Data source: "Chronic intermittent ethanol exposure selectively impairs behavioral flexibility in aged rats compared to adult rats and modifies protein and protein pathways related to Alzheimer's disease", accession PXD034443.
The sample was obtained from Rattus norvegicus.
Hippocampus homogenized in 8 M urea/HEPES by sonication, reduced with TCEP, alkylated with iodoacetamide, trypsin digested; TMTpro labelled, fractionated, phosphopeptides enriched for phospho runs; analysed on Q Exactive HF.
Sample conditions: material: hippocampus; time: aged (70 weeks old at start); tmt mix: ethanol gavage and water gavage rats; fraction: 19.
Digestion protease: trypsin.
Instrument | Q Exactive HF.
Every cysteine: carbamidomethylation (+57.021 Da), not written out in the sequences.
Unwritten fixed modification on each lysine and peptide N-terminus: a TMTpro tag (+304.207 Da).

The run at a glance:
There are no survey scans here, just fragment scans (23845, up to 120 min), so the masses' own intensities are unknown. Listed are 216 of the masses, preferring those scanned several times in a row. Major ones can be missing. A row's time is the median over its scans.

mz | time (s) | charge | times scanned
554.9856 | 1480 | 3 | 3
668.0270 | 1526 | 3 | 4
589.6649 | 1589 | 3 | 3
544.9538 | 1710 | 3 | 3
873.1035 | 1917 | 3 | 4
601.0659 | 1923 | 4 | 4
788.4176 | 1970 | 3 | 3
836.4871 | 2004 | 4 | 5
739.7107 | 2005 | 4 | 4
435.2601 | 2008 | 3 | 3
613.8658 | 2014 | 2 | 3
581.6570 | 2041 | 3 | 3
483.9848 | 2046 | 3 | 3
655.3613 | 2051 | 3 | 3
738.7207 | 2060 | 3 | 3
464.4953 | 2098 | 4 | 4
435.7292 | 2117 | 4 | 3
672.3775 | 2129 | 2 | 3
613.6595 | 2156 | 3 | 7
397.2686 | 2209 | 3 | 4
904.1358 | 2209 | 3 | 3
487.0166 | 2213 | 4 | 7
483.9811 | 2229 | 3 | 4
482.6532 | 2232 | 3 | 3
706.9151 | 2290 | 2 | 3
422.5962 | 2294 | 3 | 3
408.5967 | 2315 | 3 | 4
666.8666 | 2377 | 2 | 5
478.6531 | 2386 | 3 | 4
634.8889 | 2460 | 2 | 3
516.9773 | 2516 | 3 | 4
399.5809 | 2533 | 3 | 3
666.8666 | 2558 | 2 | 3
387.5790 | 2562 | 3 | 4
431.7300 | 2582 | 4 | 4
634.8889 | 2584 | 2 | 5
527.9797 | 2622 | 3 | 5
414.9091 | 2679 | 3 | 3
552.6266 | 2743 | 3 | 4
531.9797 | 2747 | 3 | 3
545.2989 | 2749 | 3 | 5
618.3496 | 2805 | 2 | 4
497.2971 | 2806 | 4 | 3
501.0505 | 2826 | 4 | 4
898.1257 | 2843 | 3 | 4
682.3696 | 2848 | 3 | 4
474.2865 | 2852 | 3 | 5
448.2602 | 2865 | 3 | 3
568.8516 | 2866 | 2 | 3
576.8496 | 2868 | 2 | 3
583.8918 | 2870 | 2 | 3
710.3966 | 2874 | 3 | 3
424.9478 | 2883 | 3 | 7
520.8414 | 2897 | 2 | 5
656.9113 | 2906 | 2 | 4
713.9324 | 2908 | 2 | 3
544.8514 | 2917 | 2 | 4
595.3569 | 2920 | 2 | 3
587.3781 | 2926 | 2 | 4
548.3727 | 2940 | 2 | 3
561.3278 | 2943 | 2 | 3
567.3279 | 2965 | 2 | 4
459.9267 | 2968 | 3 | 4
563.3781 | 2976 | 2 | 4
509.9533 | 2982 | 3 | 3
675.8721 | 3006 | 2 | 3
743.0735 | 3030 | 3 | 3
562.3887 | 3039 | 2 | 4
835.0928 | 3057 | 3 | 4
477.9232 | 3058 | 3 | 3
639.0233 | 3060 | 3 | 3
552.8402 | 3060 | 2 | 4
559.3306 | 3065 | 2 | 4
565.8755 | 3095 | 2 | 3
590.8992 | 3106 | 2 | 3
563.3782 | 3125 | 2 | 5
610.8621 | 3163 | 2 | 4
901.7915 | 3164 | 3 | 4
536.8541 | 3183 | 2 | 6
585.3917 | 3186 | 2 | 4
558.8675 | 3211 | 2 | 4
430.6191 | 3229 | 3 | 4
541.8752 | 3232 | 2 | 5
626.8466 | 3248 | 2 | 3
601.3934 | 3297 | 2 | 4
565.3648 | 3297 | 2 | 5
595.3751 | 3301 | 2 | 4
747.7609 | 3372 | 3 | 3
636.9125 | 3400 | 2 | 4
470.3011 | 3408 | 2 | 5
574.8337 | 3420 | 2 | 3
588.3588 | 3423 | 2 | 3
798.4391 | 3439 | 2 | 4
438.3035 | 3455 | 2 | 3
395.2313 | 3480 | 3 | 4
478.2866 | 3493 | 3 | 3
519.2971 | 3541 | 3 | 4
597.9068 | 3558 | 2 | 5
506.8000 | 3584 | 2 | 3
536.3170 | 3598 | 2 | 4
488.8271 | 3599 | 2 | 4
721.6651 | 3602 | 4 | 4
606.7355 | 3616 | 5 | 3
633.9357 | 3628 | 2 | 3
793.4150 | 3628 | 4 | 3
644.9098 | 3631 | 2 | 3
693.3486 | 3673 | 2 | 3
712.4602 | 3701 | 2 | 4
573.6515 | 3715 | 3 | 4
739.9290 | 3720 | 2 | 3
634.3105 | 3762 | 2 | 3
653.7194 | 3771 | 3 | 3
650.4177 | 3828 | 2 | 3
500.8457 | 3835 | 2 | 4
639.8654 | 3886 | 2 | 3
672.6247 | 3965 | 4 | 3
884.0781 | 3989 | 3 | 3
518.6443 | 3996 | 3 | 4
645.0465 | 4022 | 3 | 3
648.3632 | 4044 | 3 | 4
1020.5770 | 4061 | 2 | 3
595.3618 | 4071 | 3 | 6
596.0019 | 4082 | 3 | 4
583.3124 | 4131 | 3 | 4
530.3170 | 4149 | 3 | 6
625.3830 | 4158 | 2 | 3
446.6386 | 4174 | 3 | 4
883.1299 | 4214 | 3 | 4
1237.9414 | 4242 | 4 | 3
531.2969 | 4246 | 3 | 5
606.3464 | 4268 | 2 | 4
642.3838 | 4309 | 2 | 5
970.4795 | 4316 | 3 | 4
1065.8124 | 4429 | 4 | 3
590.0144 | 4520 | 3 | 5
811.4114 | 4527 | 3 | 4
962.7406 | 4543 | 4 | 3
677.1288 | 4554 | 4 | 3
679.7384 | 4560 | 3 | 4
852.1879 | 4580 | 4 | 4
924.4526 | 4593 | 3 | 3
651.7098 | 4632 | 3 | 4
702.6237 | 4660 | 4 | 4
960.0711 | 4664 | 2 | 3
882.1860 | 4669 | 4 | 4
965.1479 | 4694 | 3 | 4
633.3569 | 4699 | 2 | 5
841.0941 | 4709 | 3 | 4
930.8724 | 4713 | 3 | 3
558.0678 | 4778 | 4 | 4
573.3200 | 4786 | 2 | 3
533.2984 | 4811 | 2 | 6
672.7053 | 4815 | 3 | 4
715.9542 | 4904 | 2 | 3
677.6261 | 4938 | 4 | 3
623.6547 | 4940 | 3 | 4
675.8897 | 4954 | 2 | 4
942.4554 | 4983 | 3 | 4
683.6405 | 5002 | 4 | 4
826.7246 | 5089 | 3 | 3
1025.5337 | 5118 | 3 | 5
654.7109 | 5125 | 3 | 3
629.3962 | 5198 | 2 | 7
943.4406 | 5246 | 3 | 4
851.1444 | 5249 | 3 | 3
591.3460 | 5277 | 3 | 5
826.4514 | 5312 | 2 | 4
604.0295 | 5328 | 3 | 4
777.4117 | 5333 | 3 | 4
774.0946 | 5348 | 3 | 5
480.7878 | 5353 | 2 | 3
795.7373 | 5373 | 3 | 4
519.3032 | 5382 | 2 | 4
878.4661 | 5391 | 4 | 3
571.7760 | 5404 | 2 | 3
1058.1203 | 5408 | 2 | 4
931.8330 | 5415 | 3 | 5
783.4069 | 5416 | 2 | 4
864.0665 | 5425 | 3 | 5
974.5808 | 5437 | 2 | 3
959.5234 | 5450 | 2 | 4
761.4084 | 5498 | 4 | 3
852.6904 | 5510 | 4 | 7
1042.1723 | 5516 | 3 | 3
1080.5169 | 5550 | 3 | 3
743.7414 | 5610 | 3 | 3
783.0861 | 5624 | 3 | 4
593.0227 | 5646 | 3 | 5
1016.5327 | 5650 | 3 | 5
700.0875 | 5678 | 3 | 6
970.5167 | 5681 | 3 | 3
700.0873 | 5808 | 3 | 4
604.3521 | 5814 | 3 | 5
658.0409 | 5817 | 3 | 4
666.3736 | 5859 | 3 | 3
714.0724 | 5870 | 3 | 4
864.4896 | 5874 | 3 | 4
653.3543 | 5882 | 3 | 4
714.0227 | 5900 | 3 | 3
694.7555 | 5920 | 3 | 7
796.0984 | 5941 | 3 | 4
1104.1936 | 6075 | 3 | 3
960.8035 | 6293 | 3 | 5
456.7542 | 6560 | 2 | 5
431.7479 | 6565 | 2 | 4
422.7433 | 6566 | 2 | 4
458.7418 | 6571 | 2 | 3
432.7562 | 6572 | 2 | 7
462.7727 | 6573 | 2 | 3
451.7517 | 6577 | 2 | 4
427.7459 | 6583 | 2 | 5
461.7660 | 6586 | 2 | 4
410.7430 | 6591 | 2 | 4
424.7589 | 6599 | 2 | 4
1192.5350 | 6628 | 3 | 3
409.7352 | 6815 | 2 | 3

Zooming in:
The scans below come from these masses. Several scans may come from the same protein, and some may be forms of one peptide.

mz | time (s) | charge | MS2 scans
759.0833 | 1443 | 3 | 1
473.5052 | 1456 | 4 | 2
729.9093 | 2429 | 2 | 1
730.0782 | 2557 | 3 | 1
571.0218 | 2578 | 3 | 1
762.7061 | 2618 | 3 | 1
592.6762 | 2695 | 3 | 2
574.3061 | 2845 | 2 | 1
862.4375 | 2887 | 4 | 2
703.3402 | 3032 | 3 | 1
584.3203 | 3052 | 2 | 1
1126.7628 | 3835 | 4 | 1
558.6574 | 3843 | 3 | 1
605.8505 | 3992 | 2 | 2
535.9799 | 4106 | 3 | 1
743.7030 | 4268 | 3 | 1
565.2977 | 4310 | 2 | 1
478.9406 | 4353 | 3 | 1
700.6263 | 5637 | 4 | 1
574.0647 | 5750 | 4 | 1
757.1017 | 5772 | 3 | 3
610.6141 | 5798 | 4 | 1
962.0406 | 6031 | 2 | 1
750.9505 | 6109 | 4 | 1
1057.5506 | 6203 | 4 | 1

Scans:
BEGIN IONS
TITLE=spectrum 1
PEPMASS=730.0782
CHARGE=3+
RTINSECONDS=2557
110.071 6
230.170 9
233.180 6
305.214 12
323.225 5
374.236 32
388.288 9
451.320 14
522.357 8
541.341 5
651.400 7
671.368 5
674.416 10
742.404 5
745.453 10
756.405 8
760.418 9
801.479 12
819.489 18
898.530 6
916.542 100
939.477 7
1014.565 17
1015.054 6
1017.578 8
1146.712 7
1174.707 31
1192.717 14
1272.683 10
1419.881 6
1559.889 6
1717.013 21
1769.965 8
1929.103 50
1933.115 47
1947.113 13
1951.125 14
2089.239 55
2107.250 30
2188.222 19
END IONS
Proposed peptide: S(+79.97)PAEAKPPAEAK
ID confidence: almost certain, 99%
From: Neurofilament heavy polypeptide (Nefh, P16884)
Assignments:
451.32  y1+
522.36  y2+
651.40  y3+
819.49  y5+
916.54  y6+
1419.88  y8+
1717.01  y11+
1272.68  b6+
801.48  y5-H2O+
898.53  y6-H2O+
671.37  b4-H3PO4+
742.40  b5-H3PO4+
1174.71  b6-H3PO4+
760.42  b9-H2O++
2188.22  precursor+
305.21  tag ion

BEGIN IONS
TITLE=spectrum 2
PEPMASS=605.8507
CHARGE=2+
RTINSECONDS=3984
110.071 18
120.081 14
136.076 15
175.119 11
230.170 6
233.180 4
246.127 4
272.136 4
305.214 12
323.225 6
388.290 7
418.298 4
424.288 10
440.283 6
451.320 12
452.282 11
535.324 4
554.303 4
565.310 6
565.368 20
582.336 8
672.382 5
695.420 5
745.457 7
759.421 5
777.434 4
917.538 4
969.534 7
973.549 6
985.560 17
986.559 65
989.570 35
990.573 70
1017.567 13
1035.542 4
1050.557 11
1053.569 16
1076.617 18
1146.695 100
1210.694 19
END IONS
Proposed peptide: FLPM(+15.99)LNR
ID confidence: less likely, 35%
From: V-type proton ATPase subunit H (Atp6v1h, A0A0G2K9J2), if the peptide is right
Assignments:
175.12  y1+
759.42  y6+
452.28  b1+
565.37  b2+
272.14  y2-NH3+
582.34  y5-CH4SO+
695.42  y6-CH4SO+
745.46  b4-CH4SO+
424.29  a1+
1210.69  precursor+
120.08  immonium F
305.21  tag ion

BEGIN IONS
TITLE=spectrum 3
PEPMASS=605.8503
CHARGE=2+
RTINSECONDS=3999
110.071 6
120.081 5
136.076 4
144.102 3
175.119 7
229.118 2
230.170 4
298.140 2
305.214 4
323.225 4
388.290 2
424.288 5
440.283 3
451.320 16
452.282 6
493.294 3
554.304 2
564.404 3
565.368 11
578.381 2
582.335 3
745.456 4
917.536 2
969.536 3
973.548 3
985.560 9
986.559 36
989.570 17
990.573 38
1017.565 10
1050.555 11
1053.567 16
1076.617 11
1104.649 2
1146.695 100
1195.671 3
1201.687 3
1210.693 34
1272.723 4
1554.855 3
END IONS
Proposed peptide: FLPM(+15.99)LNR
ID confidence: less likely, 25%
From: V-type proton ATPase subunit H (Atp6v1h, A0A0G2K9J2), if the peptide is right
Assignments:
175.12  y1+
452.28  b1+
565.37  b2+
582.34  y5-CH4SO+
745.46  b4-CH4SO+
424.29  a1+
1210.69  precursor+
120.08  immonium F
305.21  tag ion

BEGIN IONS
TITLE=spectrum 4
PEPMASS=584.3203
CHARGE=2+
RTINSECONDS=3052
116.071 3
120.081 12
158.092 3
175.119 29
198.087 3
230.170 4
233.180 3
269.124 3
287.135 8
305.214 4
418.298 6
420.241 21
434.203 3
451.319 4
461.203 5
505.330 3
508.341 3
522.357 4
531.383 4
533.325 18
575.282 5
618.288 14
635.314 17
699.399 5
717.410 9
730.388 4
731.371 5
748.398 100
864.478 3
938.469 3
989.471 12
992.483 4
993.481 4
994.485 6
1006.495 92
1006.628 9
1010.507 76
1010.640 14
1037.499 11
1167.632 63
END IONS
Proposed peptide: DIPSFER
ID confidence: almost certain, 99%
From: 26S proteasome non-ATPase regulatory subunit 8 (Psmd8, F1LMQ3)
Assignments:
175.12  y1+
635.31  y5+
748.40  y6+
420.24  b1+
533.33  b2+
717.41  b4+
864.48  b5+
158.09  y1-NH3+
287.14  y2-NH3+
434.20  y3-NH3+
618.29  y5-NH3+
730.39  y6-H2O+
731.37  y6-NH3+
699.40  b4-H2O+
505.33  a2+
1167.63  precursor+
461.20  int. PSFE
120.08  immonium F
305.21  tag ion

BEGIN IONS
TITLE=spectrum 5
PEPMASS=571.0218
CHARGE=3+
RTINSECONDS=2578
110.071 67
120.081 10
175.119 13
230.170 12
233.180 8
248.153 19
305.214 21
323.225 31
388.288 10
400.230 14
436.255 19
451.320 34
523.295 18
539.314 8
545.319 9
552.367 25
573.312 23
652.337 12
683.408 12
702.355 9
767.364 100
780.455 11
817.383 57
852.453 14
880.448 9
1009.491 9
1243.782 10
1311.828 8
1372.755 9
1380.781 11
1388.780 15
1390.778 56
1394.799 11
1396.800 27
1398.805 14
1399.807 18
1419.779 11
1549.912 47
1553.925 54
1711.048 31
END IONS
Proposed peptide: YALQVKPQR
ID confidence: highly likely, 90%
From: Elongation factor-like GTPase 1 (Efl1, A6JCK4)
Assignments:
175.12  y1+
400.23  y3+
1243.78  y8+
539.31  b2+
780.46  b4+
1311.83  b6+
1711.05  precursor+
305.21  tag ion

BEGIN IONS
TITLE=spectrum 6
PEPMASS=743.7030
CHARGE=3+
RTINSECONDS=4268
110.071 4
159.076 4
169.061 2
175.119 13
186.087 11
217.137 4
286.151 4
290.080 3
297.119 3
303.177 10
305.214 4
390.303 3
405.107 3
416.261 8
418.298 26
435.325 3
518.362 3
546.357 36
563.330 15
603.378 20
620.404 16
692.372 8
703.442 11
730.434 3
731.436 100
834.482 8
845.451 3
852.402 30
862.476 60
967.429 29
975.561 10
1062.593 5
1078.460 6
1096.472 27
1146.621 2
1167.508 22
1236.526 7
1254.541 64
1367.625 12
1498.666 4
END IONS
Proposed peptide: LQGQMISAEDCEFIQR
ID confidence: almost certain, 99%
From: V-type proton ATPase subunit H (Atp6v1h, A0A0G2K9J2)
Assignments:
175.12  y1+
303.18  y2+
416.26  y3+
563.33  y4+
692.37  y5+
852.40  y6+
967.43  y7+
1096.47  y8+
1167.51  y9+
1254.54  y10+
1367.63  y11+
1498.67  y12+
418.30  b1+
546.36  b2+
603.38  b3+
731.44  b4+
862.48  b5+
975.56  b6+
1062.59  b7+
286.15  y2-NH3+
1078.46  y8-H2O+
1236.53  y10-H2O+
845.45  b5-NH3+
390.30  a1+
518.36  a2+
703.44  a4+
834.48  a5+
159.08  int. SA
186.09  int. QG
290.08  int. CE
405.11  int. EDC
305.21  tag ion

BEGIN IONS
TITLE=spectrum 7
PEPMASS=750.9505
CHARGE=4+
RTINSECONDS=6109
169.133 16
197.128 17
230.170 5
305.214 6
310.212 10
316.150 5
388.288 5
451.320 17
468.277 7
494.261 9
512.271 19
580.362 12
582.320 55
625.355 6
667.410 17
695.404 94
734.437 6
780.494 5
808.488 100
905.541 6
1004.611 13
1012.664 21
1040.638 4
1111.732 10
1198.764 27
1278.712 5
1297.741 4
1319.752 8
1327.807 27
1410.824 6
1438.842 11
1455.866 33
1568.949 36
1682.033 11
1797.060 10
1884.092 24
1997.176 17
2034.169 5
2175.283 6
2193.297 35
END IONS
Proposed peptide: YNIIPVLSDILQESVKEK
ID confidence: almost certain, 99%
From: V-type proton ATPase subunit H (Atp6v1h, A0A0G2K9J2)
Assignments:
451.32  y1+
580.36  y2+
1012.66  y3+
1111.73  y4+
1198.76  y5+
1327.81  y6+
1455.87  y7+
1568.95  y8+
1682.03  y9+
1797.06  y10+
1884.09  y11+
1997.18  y12+
2193.30  y14+
468.28  b1+
582.32  b2+
695.40  b3+
808.49  b4+
905.54  b5+
1004.61  b6+
1319.75  b9+
1438.84  y7-NH3+
2175.28  y14-H2O+
667.41  a3+
780.49  a4+
169.13  int. PV-CO
197.13  int. PV
310.21  int. IPV
316.15  int. LSD
512.27  int. PVLSD
625.36  int. PVLSDI
305.21  tag ion

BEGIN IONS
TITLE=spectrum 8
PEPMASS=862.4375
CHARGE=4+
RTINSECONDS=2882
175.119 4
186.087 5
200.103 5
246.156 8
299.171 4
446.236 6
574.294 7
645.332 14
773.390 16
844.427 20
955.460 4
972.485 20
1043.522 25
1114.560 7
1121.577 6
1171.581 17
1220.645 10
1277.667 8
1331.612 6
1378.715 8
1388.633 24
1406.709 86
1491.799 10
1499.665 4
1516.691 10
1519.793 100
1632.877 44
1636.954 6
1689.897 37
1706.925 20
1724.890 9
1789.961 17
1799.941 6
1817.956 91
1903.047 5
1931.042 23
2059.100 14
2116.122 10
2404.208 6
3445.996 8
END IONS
Proposed peptide: RHHQEEVGELLGQIQGCGAAQAQAQAEAR
ID confidence: almost certain, 99%
From: Neurofilament heavy polypeptide (Nefh, P16884)
Assignments:
175.12  y1+
246.16  y2+
446.24  y4+
574.29  y5+
645.33  y6+
773.39  y7+
844.43  y8+
972.49  y9+
1043.52  y10+
1114.56  y11+
1171.58  y12+
1331.61  y13+
1388.63  y14+
1516.69  y15+
1121.58  b6+
1220.65  b7+
1277.67  b8+
1406.71  b9+
1519.79  b10+
1632.88  b11+
1689.90  b12+
1817.96  b13+
1931.04  b14+
2059.10  b15+
2116.12  b16+
2404.21  b19+
955.46  y9-NH3+
1499.67  y15-NH3+
1799.94  b13-H2O+
1378.72  a9+
1491.80  a10+
1789.96  a13+
1903.05  a14+
186.09  int. GQ
200.10  int. AQ
299.17  int. LGQ

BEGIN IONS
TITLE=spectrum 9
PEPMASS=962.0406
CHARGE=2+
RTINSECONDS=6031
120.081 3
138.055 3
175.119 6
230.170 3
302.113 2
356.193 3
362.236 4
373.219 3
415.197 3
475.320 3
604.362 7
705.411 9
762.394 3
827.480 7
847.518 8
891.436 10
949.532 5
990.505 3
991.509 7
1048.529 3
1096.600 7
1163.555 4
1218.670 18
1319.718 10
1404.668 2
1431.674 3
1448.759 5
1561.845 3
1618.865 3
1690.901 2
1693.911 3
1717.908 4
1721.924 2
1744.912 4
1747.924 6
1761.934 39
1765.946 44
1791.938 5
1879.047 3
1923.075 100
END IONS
Proposed peptide: GLETPFFPMILPTR
ID confidence: almost certain, 99%
From: Phosphorylase b kinase regulatory subunit (Phka2, A0A8I6A710)
Assignments:
175.12  y1+
373.22  y3+
827.48  y7+
1218.67  y10+
1319.72  y11+
1448.76  y12+
1561.85  y13+
362.24  b1+
475.32  b2+
604.36  b3+
705.41  b4+
949.53  b6+
1096.60  b7+
356.19  y3-NH3+
1923.08  precursor+
120.08  immonium F

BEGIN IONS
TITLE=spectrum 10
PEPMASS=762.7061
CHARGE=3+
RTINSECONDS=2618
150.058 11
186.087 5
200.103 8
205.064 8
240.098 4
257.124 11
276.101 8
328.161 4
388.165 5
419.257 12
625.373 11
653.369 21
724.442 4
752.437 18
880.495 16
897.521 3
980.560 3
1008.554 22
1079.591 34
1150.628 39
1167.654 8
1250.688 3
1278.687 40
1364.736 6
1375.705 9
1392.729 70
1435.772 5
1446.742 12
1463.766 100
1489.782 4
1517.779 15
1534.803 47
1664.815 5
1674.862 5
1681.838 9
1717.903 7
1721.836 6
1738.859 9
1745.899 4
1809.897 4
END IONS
Proposed peptide: NPHVQQAAQNAAM(+15.99)GAAQGAM
ID confidence: almost certain, 99%
From: Secretory carrier-associated membrane protein 5 (Scamp5, Q9JKE3)
Assignments:
150.06  y1+
419.26  b1+
653.37  b3+
752.44  b4+
880.50  b5+
1008.55  b6+
1079.59  b7+
1150.63  b8+
1278.69  b9+
1392.73  b10+
1463.77  b11+
1534.80  b12+
1681.84  b13+
1738.86  b14+
1809.90  b15+
388.17  y4-H2O+
1375.71  b10-NH3+
1446.74  b11-NH3+
1517.78  b12-NH3+
1664.82  b13-NH3+
1674.86  b14-CH4SO+
1721.84  b14-NH3+
1745.90  b15-CH4SO+
625.37  a3+
724.44  a4+
980.56  a6+
1250.69  a9+
1364.74  a10+
1435.77  a11+
186.09  int. NA
200.10  int. QA
205.06  int. M(+15.99)G
257.12  int. QQ
276.10  int. AM(+15.99)G
328.16  int. QQA

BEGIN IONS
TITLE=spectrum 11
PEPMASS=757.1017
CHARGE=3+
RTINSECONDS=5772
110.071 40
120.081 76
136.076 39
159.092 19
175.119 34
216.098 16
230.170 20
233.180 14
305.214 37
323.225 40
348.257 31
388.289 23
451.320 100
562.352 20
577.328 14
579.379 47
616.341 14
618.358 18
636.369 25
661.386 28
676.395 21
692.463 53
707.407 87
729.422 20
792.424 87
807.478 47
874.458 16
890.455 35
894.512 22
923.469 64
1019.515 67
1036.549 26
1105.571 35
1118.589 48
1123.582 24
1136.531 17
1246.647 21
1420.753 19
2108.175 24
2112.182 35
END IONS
Proposed peptide: GELGMMLSLQNVIQK
ID confidence: almost certain, 99%
From: Armadillo repeat-containing protein 1 (Armc1, A0A9K3Y717)
Assignments:
451.32  y1+
579.38  y2+
692.46  y3+
661.39  b4+
792.42  b5+
923.47  b6+
1036.55  b7+
1123.58  b8+
562.35  y2-NH3+
1105.57  b8-H2O+
305.21  tag ion
Probably co-isolated: MLSAVSQQVQCIQEALR, 3+, precursor 755.74. Ions: y1+ 175.12, y5+ 616.34, b3+ 636.37, b4+ 707.41, y6+ 729.42

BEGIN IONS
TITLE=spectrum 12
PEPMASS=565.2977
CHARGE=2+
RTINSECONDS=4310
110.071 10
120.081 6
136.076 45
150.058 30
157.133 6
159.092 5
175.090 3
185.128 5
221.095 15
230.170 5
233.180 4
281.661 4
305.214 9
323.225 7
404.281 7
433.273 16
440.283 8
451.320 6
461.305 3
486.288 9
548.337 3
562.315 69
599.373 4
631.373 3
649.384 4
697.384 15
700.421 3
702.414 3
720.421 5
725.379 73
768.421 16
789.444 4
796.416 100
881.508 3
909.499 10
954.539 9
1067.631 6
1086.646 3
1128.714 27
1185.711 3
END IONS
Proposed peptide: QEYALAM
ID confidence: highly likely, 95%
From: V-type proton ATPase subunit H (Atp6v1h, A0A0G2K9J2)
Assignments:
150.06  y1+
221.10  y2+
433.27  b1+
562.32  b2+
725.38  b3+
796.42  b4+
909.50  b5+
697.38  a3+
768.42  a4+
881.51  a5+
157.13  int. AL-CO
185.13  int. AL
136.08  immonium Y
305.21  tag ion

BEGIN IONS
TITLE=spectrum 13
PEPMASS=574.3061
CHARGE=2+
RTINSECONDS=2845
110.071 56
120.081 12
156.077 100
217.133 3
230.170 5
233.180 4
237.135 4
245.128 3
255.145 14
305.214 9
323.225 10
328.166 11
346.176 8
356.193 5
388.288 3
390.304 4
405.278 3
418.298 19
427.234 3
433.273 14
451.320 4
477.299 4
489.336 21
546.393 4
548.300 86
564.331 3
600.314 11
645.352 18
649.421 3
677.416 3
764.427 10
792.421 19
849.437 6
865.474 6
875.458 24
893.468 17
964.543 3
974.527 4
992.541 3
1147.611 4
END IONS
Proposed peptide: QDPFTVH
ID confidence: almost certain, 99%
From: V-type proton ATPase subunit H (Atp6v1h, A0A0G2K9J2)
Assignments:
156.08  y1+
255.15  y2+
356.19  y3+
600.31  y5+
433.27  b1+
548.30  b2+
645.35  b3+
792.42  b4+
893.47  b5+
992.54  b6+
237.14  y2-H2O+
875.46  b5-H2O+
974.53  b6-H2O+
405.28  a1+
764.43  a4+
865.47  a5+
964.54  a6+
1147.61  precursor+
217.13  int. PF-CO
245.13  int. PF
328.17  int. PFT-H2O
346.18  int. PFT
110.07  immonium H
120.08  immonium F
305.21  tag ion

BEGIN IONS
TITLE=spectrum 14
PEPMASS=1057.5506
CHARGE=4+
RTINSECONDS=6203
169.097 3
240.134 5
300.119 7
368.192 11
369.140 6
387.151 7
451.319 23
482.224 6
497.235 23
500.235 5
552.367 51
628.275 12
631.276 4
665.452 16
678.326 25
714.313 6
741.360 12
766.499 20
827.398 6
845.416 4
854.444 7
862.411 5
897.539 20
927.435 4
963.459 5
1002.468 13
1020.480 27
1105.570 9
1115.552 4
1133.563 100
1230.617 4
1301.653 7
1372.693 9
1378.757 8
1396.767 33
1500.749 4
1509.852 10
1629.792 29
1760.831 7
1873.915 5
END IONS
Proposed peptide: DEEPSTGIPAAQEMLLSSETEVVLPSDSIMTLTK
ID confidence: almost certain, 99%
From: Microtubule-associated protein 4 (Map4, Q5M7W5)
Assignments:
451.32  y1+
552.37  y2+
665.45  y3+
766.50  y4+
897.54  y5+
1396.77  y10+
1509.85  y11+
678.33  b3+
862.41  b5+
963.46  b6+
1020.48  b7+
1133.56  b8+
1230.62  b9+
1301.65  b10+
1372.69  b11+
1500.75  b12+
1629.79  b13+
1760.83  b14+
1873.92  b15+
1378.76  y10-H2O+
1002.47  b7-H2O+
1115.55  b8-H2O+
1105.57  a8+
169.10  int. PA
240.13  int. PAA
300.12  int. PSD
368.19  int. PAAQ
387.15  int. PSDS
497.24  int. PAAQE
500.24  int. PSDSI
628.28  int. PAAQEM
631.28  int. PSDSIM

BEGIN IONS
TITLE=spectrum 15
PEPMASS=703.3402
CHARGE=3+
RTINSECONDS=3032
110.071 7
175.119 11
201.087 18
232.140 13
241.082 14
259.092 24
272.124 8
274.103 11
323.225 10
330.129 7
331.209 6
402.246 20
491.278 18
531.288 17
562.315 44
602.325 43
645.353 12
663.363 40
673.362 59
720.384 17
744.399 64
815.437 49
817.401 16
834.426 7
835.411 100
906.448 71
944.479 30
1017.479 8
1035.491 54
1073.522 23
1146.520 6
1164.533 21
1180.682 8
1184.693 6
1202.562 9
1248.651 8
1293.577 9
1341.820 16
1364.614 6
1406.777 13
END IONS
Proposed peptide: GEATGDAEEEAAAAEAVGR
ID confidence: almost certain, 99%
From: Reticulophagy regulator 2 (Retreg2, Q3MHU5)
Assignments:
175.12  y1+
232.14  y2+
331.21  y3+
402.25  y4+
531.29  y5+
602.33  y6+
673.36  y7+
744.40  y8+
815.44  y9+
944.48  y10+
1073.52  y11+
1202.56  y12+
491.28  b2+
562.32  b3+
663.36  b4+
720.38  b5+
835.41  b6+
906.45  b7+
1035.49  b8+
1164.53  b9+
1293.58  b10+
1364.61  b11+
645.35  b4-H2O+
817.40  b6-H2O+
1017.48  b8-H2O+
1146.52  b9-H2O+
201.09  int. EA
241.08  int. EE-H2O
259.09  int. EE
272.12  int. EAA
274.10  int. TGD
330.13  int. AEE

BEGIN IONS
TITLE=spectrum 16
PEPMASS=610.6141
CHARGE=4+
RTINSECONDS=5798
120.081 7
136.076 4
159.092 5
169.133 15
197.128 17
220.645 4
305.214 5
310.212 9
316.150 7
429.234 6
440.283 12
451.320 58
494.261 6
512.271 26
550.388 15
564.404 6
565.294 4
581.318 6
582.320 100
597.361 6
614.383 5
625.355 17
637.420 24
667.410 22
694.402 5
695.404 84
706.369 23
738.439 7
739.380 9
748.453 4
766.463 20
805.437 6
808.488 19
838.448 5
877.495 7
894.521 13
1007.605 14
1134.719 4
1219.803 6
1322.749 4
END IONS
Relative to scan 7, the neutral mass is about 561.35 Da lighter. Recurring here: that scan's b2+, b3+, b4+ and y1+. Moved by the same mass: that scan's y4+ to 550.39 (y2+ here), y5+ to 637.42 (y3+ here), y6+ to 766.46 (y4+ here), y7+ to 894.52 (y5+ here), y8+ to 1007.61 (y6+ here).
Proposed peptide: YNIIPVLSDILQESVK
ID confidence: almost certain, 99%
From: V-type proton ATPase subunit H (Atp6v1h, A0A0G2K9J2)
Assignments:
451.32  y1+
550.39  y2+
637.42  y3+
766.46  y4+
894.52  y5+
1007.61  y6+
1322.75  y9+
582.32  b2+
695.40  b3+
808.49  b4+
748.45  y4-H2O+
877.50  y5-NH3+
565.29  b2-NH3+
440.28  a1+
667.41  a3+
169.13  int. PV-CO
197.13  int. PV
310.21  int. IPV
316.15  int. LSD
429.23  int. LSDI
512.27  int. PVLSD
625.36  int. PVLSDI
136.08  immonium Y
305.21  tag ion

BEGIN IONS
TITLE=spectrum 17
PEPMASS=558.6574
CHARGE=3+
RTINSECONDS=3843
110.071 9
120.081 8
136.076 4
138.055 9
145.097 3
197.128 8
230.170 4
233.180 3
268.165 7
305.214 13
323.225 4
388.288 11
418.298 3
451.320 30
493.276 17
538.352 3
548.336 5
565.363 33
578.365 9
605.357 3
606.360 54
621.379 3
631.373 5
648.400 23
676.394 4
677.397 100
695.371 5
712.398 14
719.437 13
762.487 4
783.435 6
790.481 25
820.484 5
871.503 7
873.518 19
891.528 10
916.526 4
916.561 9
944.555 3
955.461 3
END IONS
Proposed peptide: MGLALTAM(+15.99)NK
ID confidence: almost certain, 99%
From: Small glutamine-rich tetratricopeptide repeat-containing protein beta (Sgtb, Q80W98)
Assignments:
451.32  y1+
565.36  y2+
712.40  y3+
783.44  y4+
493.28  b2+
606.36  b3+
677.40  b4+
790.48  b5+
891.53  b6+
548.34  y2-NH3+
648.40  y3-CH4SO+
695.37  y3-NH3+
719.44  y4-CH4SO+
820.48  y5-CH4SO+
873.52  b6-H2O+
944.56  b7-H2O+
578.37  a3+
762.49  a5+
305.21  tag ion

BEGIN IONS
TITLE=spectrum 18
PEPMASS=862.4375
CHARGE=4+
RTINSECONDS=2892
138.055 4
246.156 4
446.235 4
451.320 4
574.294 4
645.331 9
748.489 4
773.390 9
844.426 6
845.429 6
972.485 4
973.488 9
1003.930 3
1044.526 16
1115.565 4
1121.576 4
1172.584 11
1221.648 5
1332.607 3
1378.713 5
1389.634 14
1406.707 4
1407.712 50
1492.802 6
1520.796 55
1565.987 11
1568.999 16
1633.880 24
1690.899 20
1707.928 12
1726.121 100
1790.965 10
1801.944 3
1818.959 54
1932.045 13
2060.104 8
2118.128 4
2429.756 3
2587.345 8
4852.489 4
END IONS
The same precursor as scan 8 and at about the same time. Shared peaks include scan 8's b9+, y2+, y4+, y5+, y6+, y7+, y8+ and y9+.
Proposed peptide: RHHQEEVGELLGQIQGCGAAQAQAQAEAR
ID confidence: highly likely, 90%
From: Neurofilament heavy polypeptide (Nefh, P16884)
Assignments:
246.16  y2+
446.24  y4+
574.29  y5+
645.33  y6+
773.39  y7+
844.43  y8+
972.49  y9+
1121.58  b6+
1406.71  b9+
1378.71  a9+

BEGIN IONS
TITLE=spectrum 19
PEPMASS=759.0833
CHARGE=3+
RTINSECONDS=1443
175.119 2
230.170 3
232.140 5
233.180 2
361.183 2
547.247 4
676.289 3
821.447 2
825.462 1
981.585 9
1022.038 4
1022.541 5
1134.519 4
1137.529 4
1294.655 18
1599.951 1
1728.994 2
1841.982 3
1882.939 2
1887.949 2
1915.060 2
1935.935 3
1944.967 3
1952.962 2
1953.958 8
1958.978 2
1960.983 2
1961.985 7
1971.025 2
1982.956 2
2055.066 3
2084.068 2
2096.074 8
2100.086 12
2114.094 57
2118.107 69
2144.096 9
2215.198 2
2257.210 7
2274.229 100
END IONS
Proposed peptide: EKN(+0.98)GKEEGEEGR
ID confidence: almost certain, 99%
From: Nodal modulator 1 (Nomo1, D3ZSA9)
Assignments:
175.12  y1+
232.14  y2+
361.18  y3+
547.25  y5+
676.29  y6+
1294.66  y9+
1841.98  y11+
981.59  b3+
1599.95  b6+
1728.99  b7+
1915.06  b9+

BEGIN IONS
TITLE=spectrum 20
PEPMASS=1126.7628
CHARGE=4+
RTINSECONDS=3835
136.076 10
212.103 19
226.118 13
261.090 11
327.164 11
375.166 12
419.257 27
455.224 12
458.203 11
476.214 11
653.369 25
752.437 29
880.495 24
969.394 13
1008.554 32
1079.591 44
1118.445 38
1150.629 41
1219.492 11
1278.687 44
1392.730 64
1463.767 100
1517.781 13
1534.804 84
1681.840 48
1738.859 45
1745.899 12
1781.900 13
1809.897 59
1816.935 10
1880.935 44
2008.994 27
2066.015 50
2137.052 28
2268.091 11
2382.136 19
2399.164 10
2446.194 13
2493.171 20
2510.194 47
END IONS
Compared with scan 10, this peptide measures about 2217.93 Da heavier. The peaks in common include that scan's b8+, b9+, b10+, b11+, b12+, b13+, b14+ and b15+.
Proposed peptide: NPHVQQAAQNAAM(+15.99)GAAQGAMNQPQTQYSATPNYTYSNEM
ID confidence: almost certain, 98%
From: a variant or close relative of Secretory carrier-associated membrane protein 5 (Scamp5, Q9JKE3)
Assignments:
1118.45  y9+
1219.49  y10+
419.26  b1+
653.37  b3+
752.44  b4+
880.50  b5+
1008.55  b6+
1079.59  b7+
1150.63  b8+
1278.69  b9+
1392.73  b10+
1463.77  b11+
1534.80  b12+
1681.84  b13+
1738.86  b14+
1809.90  b15+
1880.94  b16+
2008.99  b17+
2066.02  b18+
2137.05  b19+
2268.09  b20+
2382.14  b21+
2510.19  b22+
261.09  y2-H2O+
1517.78  b12-NH3+
1745.90  b15-CH4SO+
1816.94  b16-CH4SO+
2446.19  b22-CH4SO+
2493.17  b22-NH3+
1781.90  a15+
212.10  int. PN
226.12  int. QP
327.16  int. PQT
375.17  int. PNY
455.22  int. QPQT
476.21  int. TPNY
136.08  immonium Y

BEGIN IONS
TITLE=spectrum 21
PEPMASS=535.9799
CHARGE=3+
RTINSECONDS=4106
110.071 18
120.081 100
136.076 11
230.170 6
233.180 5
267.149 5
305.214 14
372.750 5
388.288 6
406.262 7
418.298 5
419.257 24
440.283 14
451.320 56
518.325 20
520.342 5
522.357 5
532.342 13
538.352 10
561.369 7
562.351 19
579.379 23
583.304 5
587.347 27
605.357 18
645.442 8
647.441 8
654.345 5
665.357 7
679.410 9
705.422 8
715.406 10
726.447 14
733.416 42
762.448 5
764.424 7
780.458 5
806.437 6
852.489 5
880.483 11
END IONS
Proposed peptide: NVSQFFQK
ID confidence: almost certain, 99%
From: Serine/threonine-protein kinase RIO3 (Riok3, D3ZND9)
Assignments:
451.32  y1+
579.38  y2+
726.45  y3+
419.26  b1+
518.33  b2+
605.36  b3+
733.42  b4+
880.48  b5+
561.37  y2-H2O+
562.35  y2-NH3+
587.35  b3-H2O+
715.41  b4-H2O+
705.42  a4+
852.49  a5+
120.08  immonium F
305.21  tag ion

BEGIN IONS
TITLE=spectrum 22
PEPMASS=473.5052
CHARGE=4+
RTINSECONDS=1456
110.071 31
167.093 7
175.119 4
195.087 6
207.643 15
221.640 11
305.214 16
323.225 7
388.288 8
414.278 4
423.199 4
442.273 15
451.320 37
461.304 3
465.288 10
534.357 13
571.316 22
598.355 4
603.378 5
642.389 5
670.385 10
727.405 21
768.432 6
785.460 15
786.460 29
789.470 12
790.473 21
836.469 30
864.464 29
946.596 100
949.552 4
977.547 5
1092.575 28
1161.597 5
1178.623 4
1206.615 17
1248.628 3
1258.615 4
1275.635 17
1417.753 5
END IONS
Proposed peptide: HEVGHIDNSM(+15.99)K
ID confidence: almost certain, 99%
From: Endoplasmic reticulum-Golgi intermediate compartment protein (Ergic1, A0ABK0LBR7)
Assignments:
451.32  y1+
598.36  y2+
442.27  b1+
221.64  b1++
571.32  b2+
670.39  b3+
727.41  b4+
864.46  b5+
977.55  b6+
1092.58  b7+
1206.62  b8+
534.36  y2-CH4SO+
1275.64  b9-H2O+
414.28  a1+
642.39  a3+
836.47  a5+
949.55  a6+
1178.62  a8+
167.09  int. GH-CO
195.09  int. GH
423.20  int. EVGH
110.07  immonium H
305.21  tag ion

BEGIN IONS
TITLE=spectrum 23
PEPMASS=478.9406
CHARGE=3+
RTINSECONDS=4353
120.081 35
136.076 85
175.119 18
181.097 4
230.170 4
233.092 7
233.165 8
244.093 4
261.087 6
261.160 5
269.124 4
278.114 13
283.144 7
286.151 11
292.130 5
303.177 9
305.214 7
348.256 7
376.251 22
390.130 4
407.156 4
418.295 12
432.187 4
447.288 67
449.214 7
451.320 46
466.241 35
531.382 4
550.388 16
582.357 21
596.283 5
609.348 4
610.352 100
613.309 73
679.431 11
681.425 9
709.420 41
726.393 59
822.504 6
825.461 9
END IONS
Proposed peptide: AAYVLFYQR
ID confidence: almost certain, 99%
From: Ubiquitin carboxyl-terminal hydrolase 15 (Usp15, Q9R085) (or a close relative)
Assignments:
175.12  y1+
303.18  y2+
466.24  y3+
613.31  y4+
726.39  y5+
825.46  y6+
376.25  b1+
447.29  b2+
610.35  b3+
709.42  b4+
822.50  b5+
286.15  y2-NH3+
449.21  y3-NH3+
596.28  y4-NH3+
348.26  a1+
582.36  a3+
681.43  a4+
233.17  int. LF-CO
261.16  int. LF
292.13  int. YQ
120.08  immonium F
136.08  immonium Y
305.21  tag ion

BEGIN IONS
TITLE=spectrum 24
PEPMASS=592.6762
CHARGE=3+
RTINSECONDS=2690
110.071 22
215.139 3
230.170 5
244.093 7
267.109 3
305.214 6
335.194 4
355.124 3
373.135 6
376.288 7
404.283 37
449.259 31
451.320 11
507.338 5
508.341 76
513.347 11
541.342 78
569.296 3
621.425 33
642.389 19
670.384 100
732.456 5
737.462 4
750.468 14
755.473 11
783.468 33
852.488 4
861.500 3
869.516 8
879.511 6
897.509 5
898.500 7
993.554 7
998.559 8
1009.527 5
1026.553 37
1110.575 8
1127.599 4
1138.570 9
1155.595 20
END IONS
Proposed peptide: VHELNEEIGK
ID confidence: almost certain, 99%
From: RNA-binding protein Luc7-like (Luc7l2, B2RYP6)
Assignments:
451.32  y1+
508.34  y2+
621.43  y3+
750.47  y4+
879.51  y5+
993.55  y6+
404.28  b1+
541.34  b2+
670.38  b3+
783.47  b4+
897.51  b5+
449.26  b5++
1026.55  b6+
1155.60  b7+
732.46  y4-H2O+
861.50  y5-H2O+
1009.53  b6-NH3+
1138.57  b7-NH3+
569.30  b7-H2O++
376.29  a1+
513.35  a2+
642.39  a3+
755.47  a4+
869.52  a5+
998.56  a6+
1127.60  a7+
244.09  int. NE
267.11  int. HE
355.12  int. NEE-H2O
373.14  int. NEE
110.07  immonium H
305.21  tag ion

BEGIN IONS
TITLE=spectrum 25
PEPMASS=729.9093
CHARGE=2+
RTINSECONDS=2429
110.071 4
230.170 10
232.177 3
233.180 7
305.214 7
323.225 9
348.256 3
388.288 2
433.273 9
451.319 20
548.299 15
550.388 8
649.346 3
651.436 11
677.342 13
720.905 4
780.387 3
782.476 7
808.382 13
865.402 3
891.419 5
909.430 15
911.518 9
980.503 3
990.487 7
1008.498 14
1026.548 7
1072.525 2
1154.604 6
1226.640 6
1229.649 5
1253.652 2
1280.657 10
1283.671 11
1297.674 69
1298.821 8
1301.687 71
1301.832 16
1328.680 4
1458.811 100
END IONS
Proposed peptide: QDEMTVK
ID confidence: almost certain, 99%
From: Fucose kinase (Fcsk, A0ABK0LNN2)
Assignments:
451.32  y1+
550.39  y2+
651.44  y3+
782.48  y4+
911.52  y5+
1026.55  y6+
433.27  b1+
548.30  b2+
677.34  b3+
808.38  b4+
909.43  b5+
1008.50  b6+
891.42  b5-H2O+
990.49  b6-H2O+
649.35  a3+
780.39  a4+
980.50  a6+
720.91  precursor-H2O++
1458.81  precursor+
305.21  tag ion

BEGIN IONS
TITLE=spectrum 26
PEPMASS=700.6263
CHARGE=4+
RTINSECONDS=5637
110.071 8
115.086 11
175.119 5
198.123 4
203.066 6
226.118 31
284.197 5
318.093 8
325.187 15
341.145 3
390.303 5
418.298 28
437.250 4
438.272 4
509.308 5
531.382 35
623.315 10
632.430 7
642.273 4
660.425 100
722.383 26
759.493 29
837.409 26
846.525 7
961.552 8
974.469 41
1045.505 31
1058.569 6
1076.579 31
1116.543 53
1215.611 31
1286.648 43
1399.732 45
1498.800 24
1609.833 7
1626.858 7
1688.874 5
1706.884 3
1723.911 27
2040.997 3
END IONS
Proposed peptide: LLEVSDDPQVLAVAAHDVGEYVR
ID confidence: almost certain, 99%
From: V-type proton ATPase subunit H (Atp6v1h, A0A0G2K9J2)
Assignments:
175.12  y1+
437.25  y3+
623.32  y5+
722.38  y6+
837.41  y7+
974.47  y8+
1045.51  y9+
1116.54  y10+
1215.61  y11+
1286.65  y12+
1399.73  y13+
1498.80  y14+
1626.86  y15+
1723.91  y16+
2041.00  y19+
418.30  b1+
531.38  b2+
660.43  b3+
759.49  b4+
846.53  b5+
961.55  b6+
1076.58  b7+
1609.83  y15-NH3+
1706.88  y16-NH3+
1058.57  b7-H2O+
390.30  a1+
632.43  a3+
198.12  int. PQ-CO
203.07  int. SD
226.12  int. PQ
284.20  int. VLA
318.09  int. SDD
325.19  int. PQV
341.15  int. DPQ
438.27  int. PQVL
509.31  int. PQVLA
110.07  immonium H

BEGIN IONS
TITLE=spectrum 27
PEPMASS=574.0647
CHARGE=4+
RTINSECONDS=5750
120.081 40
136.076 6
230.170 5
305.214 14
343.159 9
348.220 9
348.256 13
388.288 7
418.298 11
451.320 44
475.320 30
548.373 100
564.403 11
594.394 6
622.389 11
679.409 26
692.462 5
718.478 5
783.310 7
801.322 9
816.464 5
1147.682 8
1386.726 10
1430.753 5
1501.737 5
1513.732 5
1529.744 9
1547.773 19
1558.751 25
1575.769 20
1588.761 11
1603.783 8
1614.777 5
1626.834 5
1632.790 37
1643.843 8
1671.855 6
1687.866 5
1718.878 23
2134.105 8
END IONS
Proposed peptide: IGFGPSPFSLTEGLPK + a calcium ion in place of two protons (+37.947 Da) (site open)
ID confidence: highly likely, 90%
From: Neurofilament heavy polypeptide (Nefh, P16884)
Assignments:
451.32  y1+
548.37  y2+
718.48  y4+
1430.75  y10+
1671.86  y13+
418.30  b1+
475.32  b2+
622.39  b3+
679.41  b4+
1575.77  b12+
1632.79  b13+
1614.78  b13-H2O+
594.39  a3+
1547.77  a12+
120.08  immonium F
305.21  tag ion

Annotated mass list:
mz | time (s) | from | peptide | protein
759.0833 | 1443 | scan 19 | EKN(+0.98)GKEEGEEGR | Nomo1
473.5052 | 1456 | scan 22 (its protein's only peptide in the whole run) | HEVGHIDNSM(+15.99)K | Ergic1 (rests on one peptide)
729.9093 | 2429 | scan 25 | QDEMTVK | Fcsk
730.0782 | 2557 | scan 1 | S(+79.97)PAEAKPPAEAK | Nefh
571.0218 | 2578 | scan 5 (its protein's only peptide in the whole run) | YALQVKPQR | Efl1 (rests on one peptide)
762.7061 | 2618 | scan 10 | NPHVQQAAQNAAM(+15.99)GAAQGAM | Scamp5
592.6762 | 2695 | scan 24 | VHELNEEIGK | Luc7l2
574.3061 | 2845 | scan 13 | QDPFTVH | Atp6v1h
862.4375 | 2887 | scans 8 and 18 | RHHQEEVGELLGQIQGCGAAQAQAQAEAR | Nefh
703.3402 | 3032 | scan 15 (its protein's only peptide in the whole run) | GEATGDAEEEAAAAEAVGR | Retreg2 (rests on one peptide)
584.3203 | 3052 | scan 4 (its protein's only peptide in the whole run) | DIPSFER | Psmd8 (rests on one peptide)
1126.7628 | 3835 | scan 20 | NPHVQQAAQNAAM(+15.99)GAAQGAMNQPQTQYSATPNYTYSNEM | a variant or close relative of Scamp5
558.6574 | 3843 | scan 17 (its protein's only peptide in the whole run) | MGLALTAM(+15.99)NK | Sgtb (rests on one peptide)
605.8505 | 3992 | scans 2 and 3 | FLPM(+15.99)LNR (only a guess) | Atp6v1h, if the peptide is right
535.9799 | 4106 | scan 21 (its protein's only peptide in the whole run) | NVSQFFQK | Riok3 (rests on one peptide)
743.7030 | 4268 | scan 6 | LQGQMISAEDCEFIQR | Atp6v1h
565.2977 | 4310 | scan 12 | QEYALAM | Atp6v1h
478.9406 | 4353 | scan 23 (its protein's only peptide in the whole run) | AAYVLFYQR | Usp15 (or a close relative) (rests on one peptide)
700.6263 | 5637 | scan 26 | LLEVSDDPQVLAVAAHDVGEYVR | Atp6v1h
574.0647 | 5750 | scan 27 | IGFGPSPFSLTEGLPK + a calcium ion in place of two protons (+37.947 Da) (site open) | Nefh
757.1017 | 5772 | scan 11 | GELGMMLSLQNVIQK | Armc1
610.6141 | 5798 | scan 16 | YNIIPVLSDILQESVK | Atp6v1h
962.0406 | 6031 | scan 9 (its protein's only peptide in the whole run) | GLETPFFPMILPTR | Phka2 (rests on one peptide)
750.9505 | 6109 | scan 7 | YNIIPVLSDILQESVKEK | Atp6v1h
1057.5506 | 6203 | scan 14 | DEEPSTGIPAAQEMLLSSETEVVLPSDSIMTLTK | Map4

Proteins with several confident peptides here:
- Scans 1, 8, 18 and 27: 3 peptides of Neurofilament heavy polypeptide (Nefh, P16884). These scans cover residues 228-256, 409-424 and 720-731 of its 1072 residues.
- Scans 6, 7, 12, 13, 16 and 26: 6 peptides of V-type proton ATPase subunit H (Atp6v1h, A0A0G2K9J2). These scans cover residues 37-52, 133-139, 263-280, 303-309 and 397-419 of its 483 residues. Scans 2 and 3 may belong here too.
- Scans 10 and 20: 2 peptides of Secretory carrier-associated membrane protein 5 (Scamp5, Q9JKE3) or of its close relatives.